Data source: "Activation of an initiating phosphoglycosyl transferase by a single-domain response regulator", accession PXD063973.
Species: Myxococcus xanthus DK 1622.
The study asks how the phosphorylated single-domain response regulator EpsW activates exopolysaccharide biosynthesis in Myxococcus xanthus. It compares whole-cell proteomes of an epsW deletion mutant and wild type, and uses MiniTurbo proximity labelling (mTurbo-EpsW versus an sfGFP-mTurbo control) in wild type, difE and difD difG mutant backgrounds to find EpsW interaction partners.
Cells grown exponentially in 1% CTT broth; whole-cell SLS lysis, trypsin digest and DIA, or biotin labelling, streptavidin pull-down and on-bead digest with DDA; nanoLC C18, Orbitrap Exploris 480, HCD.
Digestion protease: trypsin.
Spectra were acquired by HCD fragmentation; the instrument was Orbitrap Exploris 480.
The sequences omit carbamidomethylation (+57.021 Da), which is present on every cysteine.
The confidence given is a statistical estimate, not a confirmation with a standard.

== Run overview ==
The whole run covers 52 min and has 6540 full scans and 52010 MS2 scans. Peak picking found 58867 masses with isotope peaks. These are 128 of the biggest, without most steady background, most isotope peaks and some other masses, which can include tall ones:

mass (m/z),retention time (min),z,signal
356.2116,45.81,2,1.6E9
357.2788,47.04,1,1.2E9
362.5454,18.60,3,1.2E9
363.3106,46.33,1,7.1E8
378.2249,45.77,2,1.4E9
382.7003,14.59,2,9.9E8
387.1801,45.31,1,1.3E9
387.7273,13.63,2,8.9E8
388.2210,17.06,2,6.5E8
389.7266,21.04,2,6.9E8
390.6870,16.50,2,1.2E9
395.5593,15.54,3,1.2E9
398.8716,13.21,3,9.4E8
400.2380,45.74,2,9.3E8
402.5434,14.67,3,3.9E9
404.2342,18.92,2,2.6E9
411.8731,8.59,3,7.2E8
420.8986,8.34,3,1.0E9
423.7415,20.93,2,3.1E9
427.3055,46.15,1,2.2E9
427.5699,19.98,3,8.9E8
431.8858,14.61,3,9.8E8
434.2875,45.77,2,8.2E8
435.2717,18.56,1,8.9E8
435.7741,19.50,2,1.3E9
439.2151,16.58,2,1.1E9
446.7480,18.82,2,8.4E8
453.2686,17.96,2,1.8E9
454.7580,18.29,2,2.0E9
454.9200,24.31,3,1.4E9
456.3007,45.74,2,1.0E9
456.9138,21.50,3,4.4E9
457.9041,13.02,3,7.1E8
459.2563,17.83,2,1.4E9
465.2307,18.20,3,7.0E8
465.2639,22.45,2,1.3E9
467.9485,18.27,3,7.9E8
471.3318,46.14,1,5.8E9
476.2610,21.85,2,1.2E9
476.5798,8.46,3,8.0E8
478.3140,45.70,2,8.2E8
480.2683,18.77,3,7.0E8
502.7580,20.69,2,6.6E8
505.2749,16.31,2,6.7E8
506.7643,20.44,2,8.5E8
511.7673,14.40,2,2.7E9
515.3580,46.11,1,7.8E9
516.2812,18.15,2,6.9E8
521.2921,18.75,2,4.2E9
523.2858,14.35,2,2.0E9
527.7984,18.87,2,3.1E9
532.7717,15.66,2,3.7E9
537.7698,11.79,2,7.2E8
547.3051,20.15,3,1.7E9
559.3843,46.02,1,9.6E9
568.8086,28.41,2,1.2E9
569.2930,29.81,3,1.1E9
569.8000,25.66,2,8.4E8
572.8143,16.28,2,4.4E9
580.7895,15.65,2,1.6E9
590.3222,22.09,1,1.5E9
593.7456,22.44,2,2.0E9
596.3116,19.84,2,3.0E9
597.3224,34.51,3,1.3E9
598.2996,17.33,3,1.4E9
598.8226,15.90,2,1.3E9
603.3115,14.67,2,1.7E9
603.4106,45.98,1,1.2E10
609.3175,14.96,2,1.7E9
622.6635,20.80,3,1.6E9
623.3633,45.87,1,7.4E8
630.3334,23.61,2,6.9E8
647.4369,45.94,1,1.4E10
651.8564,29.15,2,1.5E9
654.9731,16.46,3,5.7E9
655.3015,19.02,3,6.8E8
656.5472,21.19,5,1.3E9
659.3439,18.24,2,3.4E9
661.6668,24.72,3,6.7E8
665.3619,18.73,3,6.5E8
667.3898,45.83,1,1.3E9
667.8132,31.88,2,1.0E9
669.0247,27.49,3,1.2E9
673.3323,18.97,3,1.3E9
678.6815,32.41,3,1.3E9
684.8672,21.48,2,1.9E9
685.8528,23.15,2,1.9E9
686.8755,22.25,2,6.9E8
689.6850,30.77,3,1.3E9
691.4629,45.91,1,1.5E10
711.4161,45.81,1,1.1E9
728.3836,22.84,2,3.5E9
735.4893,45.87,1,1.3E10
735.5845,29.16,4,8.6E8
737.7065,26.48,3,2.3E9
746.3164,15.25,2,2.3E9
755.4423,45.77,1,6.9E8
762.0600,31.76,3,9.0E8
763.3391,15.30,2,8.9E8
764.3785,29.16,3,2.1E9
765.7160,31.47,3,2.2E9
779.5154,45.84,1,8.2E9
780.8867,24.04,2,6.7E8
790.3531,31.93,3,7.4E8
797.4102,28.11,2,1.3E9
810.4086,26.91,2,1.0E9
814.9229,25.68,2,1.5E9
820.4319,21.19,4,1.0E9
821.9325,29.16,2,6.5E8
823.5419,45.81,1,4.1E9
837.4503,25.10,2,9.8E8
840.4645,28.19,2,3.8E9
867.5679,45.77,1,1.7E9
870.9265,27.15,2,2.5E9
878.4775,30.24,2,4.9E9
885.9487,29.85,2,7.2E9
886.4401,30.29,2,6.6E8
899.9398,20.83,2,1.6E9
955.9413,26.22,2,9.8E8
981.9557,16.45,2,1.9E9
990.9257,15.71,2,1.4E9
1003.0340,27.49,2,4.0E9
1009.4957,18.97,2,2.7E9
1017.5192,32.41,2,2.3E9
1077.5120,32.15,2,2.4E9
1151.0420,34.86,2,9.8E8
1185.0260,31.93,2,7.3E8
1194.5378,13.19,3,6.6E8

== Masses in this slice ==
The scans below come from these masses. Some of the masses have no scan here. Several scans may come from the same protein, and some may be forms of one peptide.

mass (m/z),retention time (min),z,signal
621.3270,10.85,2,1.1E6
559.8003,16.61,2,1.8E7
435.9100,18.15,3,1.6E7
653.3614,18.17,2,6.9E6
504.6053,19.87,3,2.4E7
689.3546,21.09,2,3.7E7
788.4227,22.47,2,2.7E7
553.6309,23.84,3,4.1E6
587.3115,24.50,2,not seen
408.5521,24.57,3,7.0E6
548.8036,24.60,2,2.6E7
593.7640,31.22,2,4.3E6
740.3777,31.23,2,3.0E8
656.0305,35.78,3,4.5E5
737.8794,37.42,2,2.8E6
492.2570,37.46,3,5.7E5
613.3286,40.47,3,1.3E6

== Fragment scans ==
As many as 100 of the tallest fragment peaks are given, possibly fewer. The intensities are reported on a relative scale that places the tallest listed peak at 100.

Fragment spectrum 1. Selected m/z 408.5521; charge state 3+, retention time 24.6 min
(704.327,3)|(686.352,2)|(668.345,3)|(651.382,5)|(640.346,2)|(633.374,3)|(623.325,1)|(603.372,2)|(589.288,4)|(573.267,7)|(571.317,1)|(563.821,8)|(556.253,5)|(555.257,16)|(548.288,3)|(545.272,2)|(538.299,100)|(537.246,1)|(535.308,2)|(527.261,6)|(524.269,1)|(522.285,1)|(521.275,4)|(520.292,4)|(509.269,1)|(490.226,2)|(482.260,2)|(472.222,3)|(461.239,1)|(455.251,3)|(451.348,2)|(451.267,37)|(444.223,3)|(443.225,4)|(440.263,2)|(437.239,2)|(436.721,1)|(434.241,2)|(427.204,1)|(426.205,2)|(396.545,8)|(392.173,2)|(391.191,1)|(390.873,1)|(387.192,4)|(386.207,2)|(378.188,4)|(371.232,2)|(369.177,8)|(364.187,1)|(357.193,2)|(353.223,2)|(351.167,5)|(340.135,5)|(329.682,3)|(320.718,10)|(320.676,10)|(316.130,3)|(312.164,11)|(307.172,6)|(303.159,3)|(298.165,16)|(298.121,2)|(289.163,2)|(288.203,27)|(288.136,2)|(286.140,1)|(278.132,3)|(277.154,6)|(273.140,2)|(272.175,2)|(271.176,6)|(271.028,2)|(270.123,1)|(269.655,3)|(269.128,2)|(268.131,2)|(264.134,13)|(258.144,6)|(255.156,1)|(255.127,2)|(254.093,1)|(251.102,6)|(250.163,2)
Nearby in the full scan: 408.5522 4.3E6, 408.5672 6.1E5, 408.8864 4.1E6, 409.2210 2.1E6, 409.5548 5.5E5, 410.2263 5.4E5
Putative peptide: EKEWLSYIR (prob. 0.99)
Ion assignments:
288.203	y2 +IR
451.267	y3 +Y
538.299	y4 +S
269.655	y4^2+
651.382	y5 +L
258.144	b2 +EK
387.192	b3 +E
573.267	b4 +W
686.352	b5 +L
271.176	y2-NH3
434.241	y3-NH3
520.292	y4-H2O
521.275	y4-NH3
633.374	y5-H2O
369.177	b3-H2O
555.257	b4-H2O
278.132	b4-H2O^2+
668.345	b5-H2O
378.188	b6-H2O^2+
545.272	a4
251.102	SY internal
277.154	YI internal
288.136	EW-CO internal
298.121	EW-H2O internal
316.130	EW internal
364.187	LSY internal
444.223	KEW internal

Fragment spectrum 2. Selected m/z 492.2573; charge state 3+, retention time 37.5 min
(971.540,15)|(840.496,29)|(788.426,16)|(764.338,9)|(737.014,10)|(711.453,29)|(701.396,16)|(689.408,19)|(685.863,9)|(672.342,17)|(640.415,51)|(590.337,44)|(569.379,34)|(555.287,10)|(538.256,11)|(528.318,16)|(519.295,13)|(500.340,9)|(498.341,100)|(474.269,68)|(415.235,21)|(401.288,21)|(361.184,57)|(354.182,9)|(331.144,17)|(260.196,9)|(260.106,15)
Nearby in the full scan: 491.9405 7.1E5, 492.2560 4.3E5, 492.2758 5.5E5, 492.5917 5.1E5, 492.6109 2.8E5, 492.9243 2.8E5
Putative peptide: GMAMLMEAAAPLIR (prob. 0.99)
Ion assignments:
401.288	y3 +LIR
498.341	y4 +P
569.379	y5 +A
640.415	y6 +A
711.453	y7 +A
840.496	y8 +E
971.540	y9 +M
260.106	b3 +GMA

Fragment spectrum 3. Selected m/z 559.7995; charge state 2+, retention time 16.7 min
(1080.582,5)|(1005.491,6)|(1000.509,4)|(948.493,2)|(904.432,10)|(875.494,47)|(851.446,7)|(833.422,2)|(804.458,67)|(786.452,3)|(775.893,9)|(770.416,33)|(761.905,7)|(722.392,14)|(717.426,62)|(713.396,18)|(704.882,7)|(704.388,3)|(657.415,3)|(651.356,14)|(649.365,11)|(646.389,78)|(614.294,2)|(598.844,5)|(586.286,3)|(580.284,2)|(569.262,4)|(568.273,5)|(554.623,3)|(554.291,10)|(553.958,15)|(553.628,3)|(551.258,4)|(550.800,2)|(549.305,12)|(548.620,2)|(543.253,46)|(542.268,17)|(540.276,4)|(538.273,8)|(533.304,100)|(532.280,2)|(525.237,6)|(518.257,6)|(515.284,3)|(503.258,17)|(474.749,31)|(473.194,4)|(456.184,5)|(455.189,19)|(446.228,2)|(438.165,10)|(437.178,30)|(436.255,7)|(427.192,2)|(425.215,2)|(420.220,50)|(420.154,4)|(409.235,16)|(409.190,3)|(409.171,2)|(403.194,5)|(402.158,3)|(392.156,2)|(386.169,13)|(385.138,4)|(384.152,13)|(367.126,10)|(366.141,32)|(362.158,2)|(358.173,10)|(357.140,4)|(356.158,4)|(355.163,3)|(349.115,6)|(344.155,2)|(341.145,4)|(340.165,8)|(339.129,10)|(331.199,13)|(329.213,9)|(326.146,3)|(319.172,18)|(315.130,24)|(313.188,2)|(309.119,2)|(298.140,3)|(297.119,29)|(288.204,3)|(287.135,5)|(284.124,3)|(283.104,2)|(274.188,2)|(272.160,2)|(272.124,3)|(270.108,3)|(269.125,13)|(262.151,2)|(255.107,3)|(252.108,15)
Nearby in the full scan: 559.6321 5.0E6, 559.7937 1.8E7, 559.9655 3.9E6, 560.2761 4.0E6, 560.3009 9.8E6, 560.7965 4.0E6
Putative peptide: ENASAIITGSR (prob. 0.90)
Ion assignments:
262.151	y2 +SR
319.172	y3 +G
420.220	y4 +T
533.304	y5 +I
646.389	y6 +I
717.426	y7 +A
804.458	y8 +S
875.494	y9 +A
315.130	b3 +ENA
402.158	b4 +S
473.194	b5 +A
586.286	b6 +I
403.194	y4-NH3
786.452	y8-H2O
297.119	b3-H2O
384.152	b4-H2O
385.138	b4-NH3
455.189	b5-H2O
568.273	b6-H2O
569.262	b6-NH3
287.135	a3
272.160	SAI internal
344.155	NASA internal

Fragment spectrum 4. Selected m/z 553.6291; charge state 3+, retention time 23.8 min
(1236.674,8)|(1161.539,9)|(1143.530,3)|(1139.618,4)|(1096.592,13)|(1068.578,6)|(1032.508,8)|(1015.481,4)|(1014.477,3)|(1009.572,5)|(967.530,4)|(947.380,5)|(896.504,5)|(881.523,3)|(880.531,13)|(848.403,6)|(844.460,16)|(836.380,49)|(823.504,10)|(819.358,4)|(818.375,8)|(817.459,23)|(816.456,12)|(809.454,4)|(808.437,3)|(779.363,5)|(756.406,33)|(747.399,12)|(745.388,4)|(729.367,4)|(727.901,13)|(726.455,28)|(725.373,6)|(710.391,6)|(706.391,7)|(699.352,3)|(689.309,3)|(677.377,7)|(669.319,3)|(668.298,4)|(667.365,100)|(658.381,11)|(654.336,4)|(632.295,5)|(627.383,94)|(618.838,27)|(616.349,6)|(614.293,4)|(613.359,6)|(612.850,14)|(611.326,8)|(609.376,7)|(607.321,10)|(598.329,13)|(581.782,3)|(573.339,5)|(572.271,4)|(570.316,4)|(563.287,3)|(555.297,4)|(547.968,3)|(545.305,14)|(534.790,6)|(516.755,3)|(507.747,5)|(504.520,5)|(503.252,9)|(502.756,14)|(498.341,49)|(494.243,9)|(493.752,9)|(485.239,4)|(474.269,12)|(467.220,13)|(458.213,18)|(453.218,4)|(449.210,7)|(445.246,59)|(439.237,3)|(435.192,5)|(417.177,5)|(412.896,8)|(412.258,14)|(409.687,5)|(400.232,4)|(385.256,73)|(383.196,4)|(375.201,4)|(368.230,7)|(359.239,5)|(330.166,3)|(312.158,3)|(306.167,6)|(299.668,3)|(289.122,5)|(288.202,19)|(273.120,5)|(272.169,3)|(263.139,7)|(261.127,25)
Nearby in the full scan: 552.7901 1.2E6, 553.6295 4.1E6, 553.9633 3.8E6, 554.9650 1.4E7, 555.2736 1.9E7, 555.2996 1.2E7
Putative peptide: FGTEKSEGPVELPLR (prob. 0.99)
Ion assignments:
288.202	y2 +LR
385.256	y3 +P
498.341	y4 +L
627.383	y5 +E
726.455	y6 +V
823.504	y7 +P
412.258	y7^2+
880.531	y8 +G
1009.572	y9 +E
1096.592	y10 +S
612.850	y11^2+ +K
677.377	y12^2+ +E
727.901	y13^2+ +T
756.406	y14^2+ +G
435.192	b4
563.287	b5 +K
779.363	b7 +SE
836.380	b8 +G
467.220	b9^2+ +P
1032.508	b10 +V
516.755	b10^2+
1161.539	b11 +E
368.230	y3-NH3
609.376	y5-H2O
747.399	y14-H2O^2+
417.177	b4-H2O
632.295	b6-H2O
818.375	b8-H2O
819.358	b8-NH3
409.687	b8-H2O^2+
458.213	b9-H2O^2+
1014.477	b10-H2O
1015.481	b10-NH3
507.747	b10-H2O^2+
1143.530	b11-H2O
572.271	b11-H2O^2+
383.196	EGPV internal

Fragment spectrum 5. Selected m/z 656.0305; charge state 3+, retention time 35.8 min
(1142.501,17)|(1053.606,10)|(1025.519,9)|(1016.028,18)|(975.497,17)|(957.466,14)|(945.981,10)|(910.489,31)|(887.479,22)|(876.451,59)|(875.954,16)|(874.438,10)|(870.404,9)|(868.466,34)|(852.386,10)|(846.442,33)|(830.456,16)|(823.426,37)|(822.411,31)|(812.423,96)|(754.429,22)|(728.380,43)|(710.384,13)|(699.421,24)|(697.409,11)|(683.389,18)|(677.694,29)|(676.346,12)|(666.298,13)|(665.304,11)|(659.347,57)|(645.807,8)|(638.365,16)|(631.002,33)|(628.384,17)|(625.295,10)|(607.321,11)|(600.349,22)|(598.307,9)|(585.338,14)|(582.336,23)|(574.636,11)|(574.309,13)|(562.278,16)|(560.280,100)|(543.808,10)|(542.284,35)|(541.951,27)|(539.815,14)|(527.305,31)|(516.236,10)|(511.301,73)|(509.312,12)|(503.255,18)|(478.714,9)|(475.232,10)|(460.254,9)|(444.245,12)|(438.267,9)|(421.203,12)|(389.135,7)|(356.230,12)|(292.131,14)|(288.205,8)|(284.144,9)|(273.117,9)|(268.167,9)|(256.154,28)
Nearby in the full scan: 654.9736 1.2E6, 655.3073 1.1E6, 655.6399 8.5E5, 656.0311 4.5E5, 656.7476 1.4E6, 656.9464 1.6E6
Putative peptide: KAGVPFVMGPLNGGLPWPK via the M+1 peak (prob. 0.99)
Ion assignments:
527.305	y4
697.409	y6 +GL
754.429	y7 +G
868.466	y8 +N
539.815	y10^2+ +PL
356.230	b4
600.349	b6 +PF
699.421	b7 +V
830.456	b8 +M
887.479	b9 +G
444.245	b9^2+
846.442	y16-NH3^2+
910.489	y18-NH3^2+
582.336	b6-H2O
268.167	GPL internal

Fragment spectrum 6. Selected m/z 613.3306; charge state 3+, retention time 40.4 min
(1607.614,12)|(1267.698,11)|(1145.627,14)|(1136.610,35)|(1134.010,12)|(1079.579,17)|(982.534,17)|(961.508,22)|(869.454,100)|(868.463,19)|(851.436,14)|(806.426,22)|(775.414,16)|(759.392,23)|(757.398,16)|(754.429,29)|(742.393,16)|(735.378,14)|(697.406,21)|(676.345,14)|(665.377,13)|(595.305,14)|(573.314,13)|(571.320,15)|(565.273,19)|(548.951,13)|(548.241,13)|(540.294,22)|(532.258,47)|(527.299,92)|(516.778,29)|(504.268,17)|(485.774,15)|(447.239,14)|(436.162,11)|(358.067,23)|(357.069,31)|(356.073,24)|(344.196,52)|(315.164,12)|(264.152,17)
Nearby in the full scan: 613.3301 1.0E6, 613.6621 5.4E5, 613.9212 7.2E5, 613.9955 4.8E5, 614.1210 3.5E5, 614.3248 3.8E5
Putative peptide: AGVPFVMGPLN[Deamidated]GGLPWPK (prob. 0.90)
Ion assignments:
527.299	y4
264.152	y4^2+
697.406	y6 +GL
754.429	y7 +G
869.454	y8 +N[Deamidated]
982.534	y9 +L
1079.579	y10 +P
540.294	y10^2+
1136.610	y11 +G
757.398	y14^2+ +FVM
571.320	b6
759.392	b8 +MG
344.196	VPF internal
532.258	PFVMG internal

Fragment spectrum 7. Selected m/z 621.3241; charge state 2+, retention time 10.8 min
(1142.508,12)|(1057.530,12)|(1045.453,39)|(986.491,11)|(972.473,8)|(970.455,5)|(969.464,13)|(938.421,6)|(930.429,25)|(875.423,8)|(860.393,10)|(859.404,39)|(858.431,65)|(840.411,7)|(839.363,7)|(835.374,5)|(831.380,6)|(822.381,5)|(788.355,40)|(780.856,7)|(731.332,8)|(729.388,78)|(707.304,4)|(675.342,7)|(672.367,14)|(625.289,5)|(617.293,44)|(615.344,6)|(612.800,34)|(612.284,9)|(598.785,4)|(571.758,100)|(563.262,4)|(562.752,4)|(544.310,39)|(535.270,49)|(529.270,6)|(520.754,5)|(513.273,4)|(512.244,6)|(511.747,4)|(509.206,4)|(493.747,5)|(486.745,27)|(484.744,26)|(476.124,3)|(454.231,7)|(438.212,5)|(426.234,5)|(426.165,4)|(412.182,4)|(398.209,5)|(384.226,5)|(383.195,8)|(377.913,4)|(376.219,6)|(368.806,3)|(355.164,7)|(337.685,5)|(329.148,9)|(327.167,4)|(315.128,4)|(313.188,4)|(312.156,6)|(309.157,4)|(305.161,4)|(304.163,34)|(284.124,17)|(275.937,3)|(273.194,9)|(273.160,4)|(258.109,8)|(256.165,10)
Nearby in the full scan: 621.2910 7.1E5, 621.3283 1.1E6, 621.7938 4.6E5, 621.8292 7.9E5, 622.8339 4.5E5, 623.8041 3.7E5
Putative peptide: ALAQEGGAPASAAK (prob. 0.90)
Ion assignments:
376.219	y4
544.310	y6 +PA
615.344	y7 +A
672.367	y8 +G
729.388	y9 +G
858.431	y10 +E
986.491	y11 +Q
493.747	y11^2+
1057.530	y12 +A
529.270	y12^2+
256.165	b3 +ALA
384.226	b4 +Q
513.273	b5 +E
840.411	y10-H2O
969.464	y11-NH3
484.744	y11-H2O^2+
520.754	y12-NH3^2+
313.188	LAQ internal
315.128	QEG internal
327.167	APAS internal
329.148	AQE internal
Probably co-isolated: VPDAAGNPTDER, 2+, precursor 621.29. Ions: y2 304.163, b3 312.156, b4 383.195, b5 454.231, y5 617.293, y6 731.332, y7 788.355, y9 930.429, b10 938.421, y10 1045.453, y11 1142.508

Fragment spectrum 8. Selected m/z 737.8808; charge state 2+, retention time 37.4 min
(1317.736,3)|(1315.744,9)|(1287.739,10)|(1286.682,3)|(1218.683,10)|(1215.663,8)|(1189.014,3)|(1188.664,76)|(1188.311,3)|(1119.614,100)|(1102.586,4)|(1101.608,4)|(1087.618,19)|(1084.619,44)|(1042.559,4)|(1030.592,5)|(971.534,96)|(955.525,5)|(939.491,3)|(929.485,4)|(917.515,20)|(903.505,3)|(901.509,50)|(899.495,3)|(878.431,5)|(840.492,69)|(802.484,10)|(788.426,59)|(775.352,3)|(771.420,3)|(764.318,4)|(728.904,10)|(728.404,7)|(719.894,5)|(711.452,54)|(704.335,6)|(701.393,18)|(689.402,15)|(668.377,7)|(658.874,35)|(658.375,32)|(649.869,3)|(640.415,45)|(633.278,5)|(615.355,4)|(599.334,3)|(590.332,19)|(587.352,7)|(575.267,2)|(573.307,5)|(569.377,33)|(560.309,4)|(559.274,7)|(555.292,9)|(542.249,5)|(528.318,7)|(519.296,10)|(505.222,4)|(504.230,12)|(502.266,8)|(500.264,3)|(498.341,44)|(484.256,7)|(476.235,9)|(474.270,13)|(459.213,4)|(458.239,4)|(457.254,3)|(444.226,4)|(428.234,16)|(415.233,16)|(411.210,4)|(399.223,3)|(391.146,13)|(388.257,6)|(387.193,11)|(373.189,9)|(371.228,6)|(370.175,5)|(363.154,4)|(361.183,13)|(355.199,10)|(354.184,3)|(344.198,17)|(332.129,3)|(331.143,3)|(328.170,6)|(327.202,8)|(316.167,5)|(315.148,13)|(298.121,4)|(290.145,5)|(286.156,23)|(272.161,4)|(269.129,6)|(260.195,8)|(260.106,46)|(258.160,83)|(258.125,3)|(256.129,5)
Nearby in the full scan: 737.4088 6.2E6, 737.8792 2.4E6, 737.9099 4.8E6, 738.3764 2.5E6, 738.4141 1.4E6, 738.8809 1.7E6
Same neutral mass as scan 2, at another charge and at about the same time. Recurring here: scan 2's b3, y4, y5, y6, y7, y8 and y9.
Putative peptide: GMAMLMEAAAPLIR (prob. 0.99)
Ion assignments:
498.341	y4
569.377	y5 +A
640.415	y6 +A
711.452	y7 +A
840.492	y8 +E
971.534	y9 +M
1084.619	y10 +L
1215.663	y11 +M
1286.682	y12 +A
260.106	b3 +GMA
391.146	b4 +M
504.230	b5 +L
764.318	b7 +ME
599.334	y11-H2O^2+
363.154	a4
476.235	a5
316.167	AML internal
332.129	MEA internal

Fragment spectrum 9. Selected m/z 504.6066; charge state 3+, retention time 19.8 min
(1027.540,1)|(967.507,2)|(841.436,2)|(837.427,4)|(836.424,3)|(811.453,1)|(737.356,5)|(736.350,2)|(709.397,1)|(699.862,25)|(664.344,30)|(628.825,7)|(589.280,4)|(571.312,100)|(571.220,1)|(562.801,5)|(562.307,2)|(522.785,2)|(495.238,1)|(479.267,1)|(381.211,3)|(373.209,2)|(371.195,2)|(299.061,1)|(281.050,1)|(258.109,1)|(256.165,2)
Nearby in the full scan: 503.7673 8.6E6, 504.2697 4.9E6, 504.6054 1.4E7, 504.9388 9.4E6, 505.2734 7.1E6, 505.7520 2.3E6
Putative peptide: LAADPSVIRPMGER (prob. 0.99)
Ion assignments:
589.280	y5
479.267	y8^2+ +VIR
522.785	y9^2+ +S
571.312	y10^2+ +P
628.825	y11^2+ +D
664.344	y12^2+ +A
699.862	y13^2+ +A
256.165	b3 +LAA
371.195	b4 +D
841.436	y7-NH3
1027.540	y9-NH3
562.307	y10-H2O^2+
562.801	y10-NH3^2+
258.109	AAD internal

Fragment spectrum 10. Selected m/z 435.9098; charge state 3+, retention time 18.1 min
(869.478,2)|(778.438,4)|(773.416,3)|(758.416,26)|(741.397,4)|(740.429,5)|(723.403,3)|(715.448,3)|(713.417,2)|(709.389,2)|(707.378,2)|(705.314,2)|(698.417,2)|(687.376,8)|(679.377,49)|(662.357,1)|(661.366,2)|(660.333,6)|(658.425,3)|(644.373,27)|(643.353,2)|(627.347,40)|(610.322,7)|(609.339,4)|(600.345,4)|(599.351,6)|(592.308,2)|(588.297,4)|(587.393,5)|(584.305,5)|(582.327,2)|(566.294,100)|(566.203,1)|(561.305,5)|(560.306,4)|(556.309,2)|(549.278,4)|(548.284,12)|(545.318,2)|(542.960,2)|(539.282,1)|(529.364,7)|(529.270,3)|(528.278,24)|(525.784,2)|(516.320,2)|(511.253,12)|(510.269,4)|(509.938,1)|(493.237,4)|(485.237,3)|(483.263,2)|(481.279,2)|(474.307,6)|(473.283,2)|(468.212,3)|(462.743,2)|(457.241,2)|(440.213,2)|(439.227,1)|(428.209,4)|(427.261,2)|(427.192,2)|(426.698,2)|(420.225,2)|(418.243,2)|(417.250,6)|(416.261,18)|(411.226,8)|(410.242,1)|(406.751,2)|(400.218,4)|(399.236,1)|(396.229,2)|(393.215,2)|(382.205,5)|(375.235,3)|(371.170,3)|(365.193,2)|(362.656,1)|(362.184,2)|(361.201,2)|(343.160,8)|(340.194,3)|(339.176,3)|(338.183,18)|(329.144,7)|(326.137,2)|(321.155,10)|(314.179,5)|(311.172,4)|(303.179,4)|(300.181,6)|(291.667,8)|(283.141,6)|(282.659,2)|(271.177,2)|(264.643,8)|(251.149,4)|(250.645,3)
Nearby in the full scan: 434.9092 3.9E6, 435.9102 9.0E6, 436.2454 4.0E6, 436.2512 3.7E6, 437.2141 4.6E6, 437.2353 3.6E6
Putative peptide: AKAEQVLEVYR (prob. 0.99)
Ion assignments:
338.183	y2 +YR
566.294	y4 +EV
679.377	y5 +L
340.194	y5^2+
271.177	b3 +AKA
400.218	b4 +E
528.278	b5 +Q
264.643	b5^2+
627.347	b6 +V
314.179	b6^2+
740.429	b7 +L
869.478	b8 +E
321.155	y2-NH3
420.225	y3-NH3
548.284	y4-H2O
661.366	y5-H2O
662.357	y5-NH3
382.205	b4-H2O
510.269	b5-H2O
511.253	b5-NH3
609.339	b6-H2O
610.322	b6-NH3
723.403	b7-NH3
599.351	a6
329.144	AEQ internal
457.241	KAEQ internal
Probably co-isolated: LNDILQR, 2+, precursor 436.25. Ions: y2 303.179, b3 343.160, y3 416.261, y5 644.373, y6 758.416

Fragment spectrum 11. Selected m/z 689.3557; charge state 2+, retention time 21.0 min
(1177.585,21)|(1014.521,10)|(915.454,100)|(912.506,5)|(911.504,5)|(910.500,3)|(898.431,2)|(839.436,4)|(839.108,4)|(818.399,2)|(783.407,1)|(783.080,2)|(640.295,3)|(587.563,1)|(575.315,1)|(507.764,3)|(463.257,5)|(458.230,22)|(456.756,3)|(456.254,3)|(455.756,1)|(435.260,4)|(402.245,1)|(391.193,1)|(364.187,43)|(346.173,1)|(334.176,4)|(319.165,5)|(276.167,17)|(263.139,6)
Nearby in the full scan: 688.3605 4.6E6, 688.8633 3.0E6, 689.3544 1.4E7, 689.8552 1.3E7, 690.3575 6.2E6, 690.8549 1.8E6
Putative peptide: TVYVPENAIDTR (prob. 0.99)
Ion assignments:
276.167	y2 +TR
391.193	y3 +D
575.315	y5 +AI
818.399	y7 +EN
915.454	y8 +P
458.230	y8^2+
1014.521	y9 +V
507.764	y9^2+
1177.585	y10 +Y
364.187	b3 +TVY
463.257	b4 +V
898.431	y8-NH3
346.173	b3-H2O
435.260	a4
263.139	VY internal
640.295	PENAID internal

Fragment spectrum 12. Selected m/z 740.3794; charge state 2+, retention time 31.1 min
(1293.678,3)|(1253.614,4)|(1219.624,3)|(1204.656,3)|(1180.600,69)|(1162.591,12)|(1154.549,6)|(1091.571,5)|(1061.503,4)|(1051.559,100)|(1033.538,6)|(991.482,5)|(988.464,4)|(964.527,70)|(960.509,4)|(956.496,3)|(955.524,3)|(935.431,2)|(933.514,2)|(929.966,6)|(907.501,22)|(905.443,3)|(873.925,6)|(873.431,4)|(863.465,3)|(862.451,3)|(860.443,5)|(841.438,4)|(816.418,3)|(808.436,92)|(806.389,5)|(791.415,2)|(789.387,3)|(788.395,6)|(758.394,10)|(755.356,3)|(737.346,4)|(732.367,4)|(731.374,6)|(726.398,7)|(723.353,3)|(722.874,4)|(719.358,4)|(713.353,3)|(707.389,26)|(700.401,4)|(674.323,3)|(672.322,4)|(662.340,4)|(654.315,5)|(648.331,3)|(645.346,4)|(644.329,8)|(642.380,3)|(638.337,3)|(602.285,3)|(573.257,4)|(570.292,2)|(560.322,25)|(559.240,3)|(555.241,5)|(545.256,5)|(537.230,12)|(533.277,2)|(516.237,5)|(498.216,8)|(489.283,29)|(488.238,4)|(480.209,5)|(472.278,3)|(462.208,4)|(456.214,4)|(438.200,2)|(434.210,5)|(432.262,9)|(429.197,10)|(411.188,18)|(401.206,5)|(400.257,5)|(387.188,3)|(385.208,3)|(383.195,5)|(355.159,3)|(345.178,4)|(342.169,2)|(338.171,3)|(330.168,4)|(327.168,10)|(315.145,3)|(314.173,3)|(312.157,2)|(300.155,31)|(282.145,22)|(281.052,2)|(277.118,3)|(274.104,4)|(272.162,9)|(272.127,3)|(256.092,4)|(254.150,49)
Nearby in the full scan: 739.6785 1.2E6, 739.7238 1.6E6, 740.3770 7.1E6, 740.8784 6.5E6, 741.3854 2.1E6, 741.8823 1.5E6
Putative peptide: EGIESGVTFAGWVK (prob. 0.99)
Ion assignments:
432.262	y3 +WVK
489.283	y4 +G
560.322	y5 +A
707.389	y6 +F
808.436	y7 +T
907.501	y8 +V
964.527	y9 +G
1051.559	y10 +S
1180.600	y11 +E
1293.678	y12 +I
300.155	b3 +EGI
429.197	b4 +E
516.237	b5 +S
573.257	b6 +G
672.322	b7 +V
991.482	b10 +TFA
791.415	y7-NH3
1033.538	y10-H2O
1162.591	y11-H2O
638.337	y12-H2O^2+
282.145	b3-H2O
411.188	b4-H2O
498.216	b5-H2O
555.241	b6-H2O
654.315	b7-H2O
755.356	b8-H2O
272.162	a3
401.206	a4
488.238	a5
545.256	a6
644.329	a7
731.374	precursor-H2O^2+
256.092	ESG-H2O internal
274.104	ESG internal
312.157	IES-H2O internal
315.145	AGW internal
330.168	IES internal
345.178	SGVT internal
387.188	GIES internal

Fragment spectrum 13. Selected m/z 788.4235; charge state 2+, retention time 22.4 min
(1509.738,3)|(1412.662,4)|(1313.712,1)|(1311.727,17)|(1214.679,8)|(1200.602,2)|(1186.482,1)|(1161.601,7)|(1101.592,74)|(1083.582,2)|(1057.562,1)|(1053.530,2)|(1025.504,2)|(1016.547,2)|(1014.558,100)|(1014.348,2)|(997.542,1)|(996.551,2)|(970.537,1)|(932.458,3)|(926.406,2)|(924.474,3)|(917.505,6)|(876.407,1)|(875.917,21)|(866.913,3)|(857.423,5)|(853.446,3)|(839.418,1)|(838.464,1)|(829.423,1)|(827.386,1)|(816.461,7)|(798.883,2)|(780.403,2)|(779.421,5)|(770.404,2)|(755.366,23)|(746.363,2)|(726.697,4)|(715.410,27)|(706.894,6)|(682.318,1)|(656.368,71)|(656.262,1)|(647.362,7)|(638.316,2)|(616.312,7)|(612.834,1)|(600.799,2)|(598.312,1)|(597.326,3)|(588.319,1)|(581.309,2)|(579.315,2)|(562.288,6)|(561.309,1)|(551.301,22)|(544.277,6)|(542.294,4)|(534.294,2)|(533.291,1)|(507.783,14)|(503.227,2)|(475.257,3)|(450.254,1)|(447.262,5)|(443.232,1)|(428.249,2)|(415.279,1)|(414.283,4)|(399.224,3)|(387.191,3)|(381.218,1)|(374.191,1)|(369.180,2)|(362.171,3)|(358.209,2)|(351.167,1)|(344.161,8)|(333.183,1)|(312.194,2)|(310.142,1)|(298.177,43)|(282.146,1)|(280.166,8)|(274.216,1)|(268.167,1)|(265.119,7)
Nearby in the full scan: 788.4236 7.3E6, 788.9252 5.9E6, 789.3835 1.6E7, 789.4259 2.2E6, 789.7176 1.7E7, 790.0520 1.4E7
Putative peptide: YTPISPTTPSTLAAR (prob. 0.99)
Ion assignments:
715.410	y7
358.209	y7^2+
816.461	y8 +T
917.505	y9 +T
1014.558	y10 +P
507.783	y10^2+
1101.592	y11 +S
551.301	y11^2+
1214.679	y12 +I
1311.727	y13 +P
656.368	y13^2+
706.894	y14^2+ +T
265.119	b2 +YT
362.171	b3 +P
475.257	b4 +I
562.288	b5 +S
450.254	y9-H2O^2+
996.551	y10-H2O
1083.582	y11-H2O
542.294	y11-H2O^2+
647.362	y13-H2O^2+
344.161	b3-H2O
544.277	b5-H2O
447.262	a4
534.294	a5
779.421	precursor-H2O^2+
280.166	PIS-H2O internal
298.177	PIS internal
312.194	TPI internal
387.191	SPTT internal
399.224	TPIS internal
597.326	PISPTT internal
Probably co-isolated: GMKGELPGSPPDFEASKFTQDK, 3+, precursor 789.38. Ions: b5 503.227, b6 616.312, y5 638.316, y7 853.446, b9 857.423, y8 924.474, y9 1053.530, y12 1412.662

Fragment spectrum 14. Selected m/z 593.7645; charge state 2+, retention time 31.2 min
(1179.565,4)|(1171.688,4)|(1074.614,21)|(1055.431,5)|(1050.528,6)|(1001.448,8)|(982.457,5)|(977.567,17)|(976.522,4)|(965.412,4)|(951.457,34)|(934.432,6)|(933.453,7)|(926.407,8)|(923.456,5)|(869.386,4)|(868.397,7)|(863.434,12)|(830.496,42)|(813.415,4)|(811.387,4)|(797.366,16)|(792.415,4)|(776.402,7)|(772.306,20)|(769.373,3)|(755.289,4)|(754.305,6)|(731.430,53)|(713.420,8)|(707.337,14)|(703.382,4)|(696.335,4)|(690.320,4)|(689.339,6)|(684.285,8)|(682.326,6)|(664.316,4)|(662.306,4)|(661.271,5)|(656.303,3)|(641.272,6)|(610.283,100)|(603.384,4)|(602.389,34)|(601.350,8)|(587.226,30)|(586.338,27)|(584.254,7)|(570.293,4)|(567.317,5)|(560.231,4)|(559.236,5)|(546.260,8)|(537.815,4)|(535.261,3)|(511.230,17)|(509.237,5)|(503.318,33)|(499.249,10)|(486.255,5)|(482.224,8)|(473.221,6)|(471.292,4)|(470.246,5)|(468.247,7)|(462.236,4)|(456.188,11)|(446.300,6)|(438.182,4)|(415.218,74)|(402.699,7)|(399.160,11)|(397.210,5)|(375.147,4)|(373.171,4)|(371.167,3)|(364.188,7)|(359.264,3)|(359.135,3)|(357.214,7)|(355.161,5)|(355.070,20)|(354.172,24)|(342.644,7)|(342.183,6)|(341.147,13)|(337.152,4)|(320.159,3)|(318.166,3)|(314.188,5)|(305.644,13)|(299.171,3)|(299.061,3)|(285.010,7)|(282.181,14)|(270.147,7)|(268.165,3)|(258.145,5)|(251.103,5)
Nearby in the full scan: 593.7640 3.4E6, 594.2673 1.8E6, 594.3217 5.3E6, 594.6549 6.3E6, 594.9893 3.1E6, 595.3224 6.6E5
Putative peptide: GQPDWGMPLAD (prob. 0.90)
Ion assignments:
318.166	y3 +LAD
415.218	y4 +P
546.260	y5 +M
1001.448	y9
584.254	b5
641.272	b6 +G
772.306	b7 +M
982.457	b9 +PL
397.210	y4-H2O
754.305	b7-H2O
755.289	b7-NH3
965.412	b9-NH3
Probably co-isolated: TPAPDQPPFVEVGSIVK, 3+, precursor 594.32. Ions: b3 270.147, y3 359.264, y4 446.300, b5 482.224, y5 503.318, y6 602.389, b6 610.283, b7 707.337, y7 731.430, y8 830.496, b9 951.457, y9 977.567, b10 1050.528, b11 1179.565

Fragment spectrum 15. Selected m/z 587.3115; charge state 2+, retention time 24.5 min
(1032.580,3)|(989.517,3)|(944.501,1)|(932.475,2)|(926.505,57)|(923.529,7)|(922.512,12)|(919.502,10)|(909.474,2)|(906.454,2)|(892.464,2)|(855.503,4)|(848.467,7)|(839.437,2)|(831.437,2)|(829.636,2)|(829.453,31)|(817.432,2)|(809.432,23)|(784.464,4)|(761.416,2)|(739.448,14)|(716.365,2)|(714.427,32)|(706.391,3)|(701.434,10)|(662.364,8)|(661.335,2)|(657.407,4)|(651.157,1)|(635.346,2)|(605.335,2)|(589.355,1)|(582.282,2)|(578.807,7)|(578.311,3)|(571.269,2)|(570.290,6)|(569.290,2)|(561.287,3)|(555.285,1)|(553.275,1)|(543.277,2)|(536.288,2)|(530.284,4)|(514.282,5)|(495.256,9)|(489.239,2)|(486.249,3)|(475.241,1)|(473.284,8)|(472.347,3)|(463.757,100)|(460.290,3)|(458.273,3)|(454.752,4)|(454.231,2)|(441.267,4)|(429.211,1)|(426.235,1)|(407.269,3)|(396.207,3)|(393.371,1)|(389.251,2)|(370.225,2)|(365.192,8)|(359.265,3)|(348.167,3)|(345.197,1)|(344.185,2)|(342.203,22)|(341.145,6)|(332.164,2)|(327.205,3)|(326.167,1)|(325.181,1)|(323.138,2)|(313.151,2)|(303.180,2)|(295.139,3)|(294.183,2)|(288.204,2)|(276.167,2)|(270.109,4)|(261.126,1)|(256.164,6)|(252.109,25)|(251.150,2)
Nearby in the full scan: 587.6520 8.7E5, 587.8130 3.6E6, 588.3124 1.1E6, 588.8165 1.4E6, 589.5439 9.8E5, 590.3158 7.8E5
Putative peptide: NHIFGFPSVR (prob. 0.99)
Ion assignments:
458.273	y4
605.335	y5 +F
662.364	y6 +G
809.432	y7 +F
922.512	y8 +I
530.284	y9^2+ +H
252.109	b2 +NH
365.192	b3 +I
569.290	b5 +FG
716.365	b6 +F
396.207	y7-H2O^2+
348.167	b3-NH3
578.311	precursor-H2O^2+
578.807	precursor-NH3^2+

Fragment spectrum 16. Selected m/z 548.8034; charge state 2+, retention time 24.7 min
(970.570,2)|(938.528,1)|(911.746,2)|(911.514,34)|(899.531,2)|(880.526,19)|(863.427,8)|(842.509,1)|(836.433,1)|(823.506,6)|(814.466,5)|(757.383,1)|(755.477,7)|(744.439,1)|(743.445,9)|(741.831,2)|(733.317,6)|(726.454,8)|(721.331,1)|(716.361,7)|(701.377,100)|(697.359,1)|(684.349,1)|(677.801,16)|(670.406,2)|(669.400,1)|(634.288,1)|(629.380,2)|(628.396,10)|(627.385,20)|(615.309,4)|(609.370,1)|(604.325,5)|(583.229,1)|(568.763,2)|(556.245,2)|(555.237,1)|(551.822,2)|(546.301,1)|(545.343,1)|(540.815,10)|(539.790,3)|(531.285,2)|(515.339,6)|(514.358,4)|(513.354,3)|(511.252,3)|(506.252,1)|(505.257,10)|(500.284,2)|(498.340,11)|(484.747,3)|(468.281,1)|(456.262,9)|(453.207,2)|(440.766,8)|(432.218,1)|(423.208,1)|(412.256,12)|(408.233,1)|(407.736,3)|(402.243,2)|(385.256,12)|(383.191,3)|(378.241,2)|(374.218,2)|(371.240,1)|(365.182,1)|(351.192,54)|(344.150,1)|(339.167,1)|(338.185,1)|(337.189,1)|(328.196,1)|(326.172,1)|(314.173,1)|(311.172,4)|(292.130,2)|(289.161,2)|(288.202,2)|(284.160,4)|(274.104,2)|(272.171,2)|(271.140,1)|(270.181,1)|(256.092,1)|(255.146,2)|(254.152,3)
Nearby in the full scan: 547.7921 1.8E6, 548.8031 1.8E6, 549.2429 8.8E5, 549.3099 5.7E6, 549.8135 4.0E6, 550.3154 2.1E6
Against scan 4, the neutral mass is about 562.27 Da lighter. Shared peaks include scan 4's y2, y3, y4, y5, y6, y7, y7^2+ and y8. Shifted by that mass: scan 4's b8 to 274.104 (b3 here).
Putative peptide: SEGPVELPLR (prob. 0.99)
Ion assignments:
288.202	y2 +LR
385.256	y3 +P
498.340	y4 +L
627.385	y5 +E
726.454	y6 +V
823.506	y7 +P
412.256	y7^2+
880.526	y8 +G
440.766	y8^2+
274.104	b3 +SEG
609.370	y5-H2O
256.092	b3-H2O
254.152	GPV internal
326.172	PVE internal
383.191	EGPV internal
Probably co-isolated: SFFTDEVPR, 2+, precursor 549.27. Ions: y2 272.171, y3 371.240, y4 500.284, y5 615.309, y6 716.361, y7 863.427

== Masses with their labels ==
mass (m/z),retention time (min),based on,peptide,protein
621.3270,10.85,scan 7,ALAQEGGAPASAAK,thioredoxin-dependent peroxiredoxin (Q1CY65)
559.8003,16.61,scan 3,ENASAIITGSR,"Glycosyl transferase, group 1 (Q1CVM7)"
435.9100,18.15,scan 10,AKAEQVLEVYR,"Glycosyl transferase, group 1 (Q1CVM7)"
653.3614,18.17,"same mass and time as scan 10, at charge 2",AKAEQVLEVYR,"Glycosyl transferase, group 1 (Q1CVM7)"
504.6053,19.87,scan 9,LAADPSVIRPMGER,"Glycosyl transferase, group 1 (Q1CVM7)"
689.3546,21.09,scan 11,TVYVPENAIDTR,"Glycosyl transferase, group 1 (Q1CVM7)"
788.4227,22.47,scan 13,YTPISPTTPSTLAAR,"Glycosyl transferase, group 1 (Q1CVM7)"
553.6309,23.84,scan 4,FGTEKSEGPVELPLR,"Glycosyl transferase, group 1 (Q1CVM7)"
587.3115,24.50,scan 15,NHIFGFPSVR,"Glycosyl transferase, group 1 (Q1CVM7)"
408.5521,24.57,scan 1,EKEWLSYIR,"Glycosyl transferase, group 1 (Q1CVM7)"
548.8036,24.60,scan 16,SEGPVELPLR,"Glycosyl transferase, group 1 (Q1CVM7)"
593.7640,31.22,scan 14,GQPDWGMPLAD,"Glycosyl transferase, group 1 (Q1CVM7)"
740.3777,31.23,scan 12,EGIESGVTFAGWVK,"Glycosyl transferase, group 1 (Q1CVM7)"
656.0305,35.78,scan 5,KAGVPFVMGPLNGGLPWPK via the M+1 peak,"Glycosyl transferase, group 1 (Q1CVM7)"
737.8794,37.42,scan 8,GMAMLMEAAAPLIR,"Glycosyl transferase, group 1 (Q1CVM7)"
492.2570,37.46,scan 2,GMAMLMEAAAPLIR,"Glycosyl transferase, group 1 (Q1CVM7)"
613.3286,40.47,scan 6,AGVPFVMGPLN[Deamidated]GGLPWPK,"Glycosyl transferase, group 1 (Q1CVM7)"

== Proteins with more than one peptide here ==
- Scans 1, 2, 3, 4, 5, 6, 8, 9, 10, 11, 12, 13, 14, 15 and 16: 14 peptides of Glycosyl transferase, group 1 (MXAN_7441, Q1CVM7). These scans cover residues 175-189, 192-210, 219-227, 241-251, 265-276, 278-292, 304-317, 342-355, 366-375, 431-444, 457-467 and 474-484 of its 484 residues.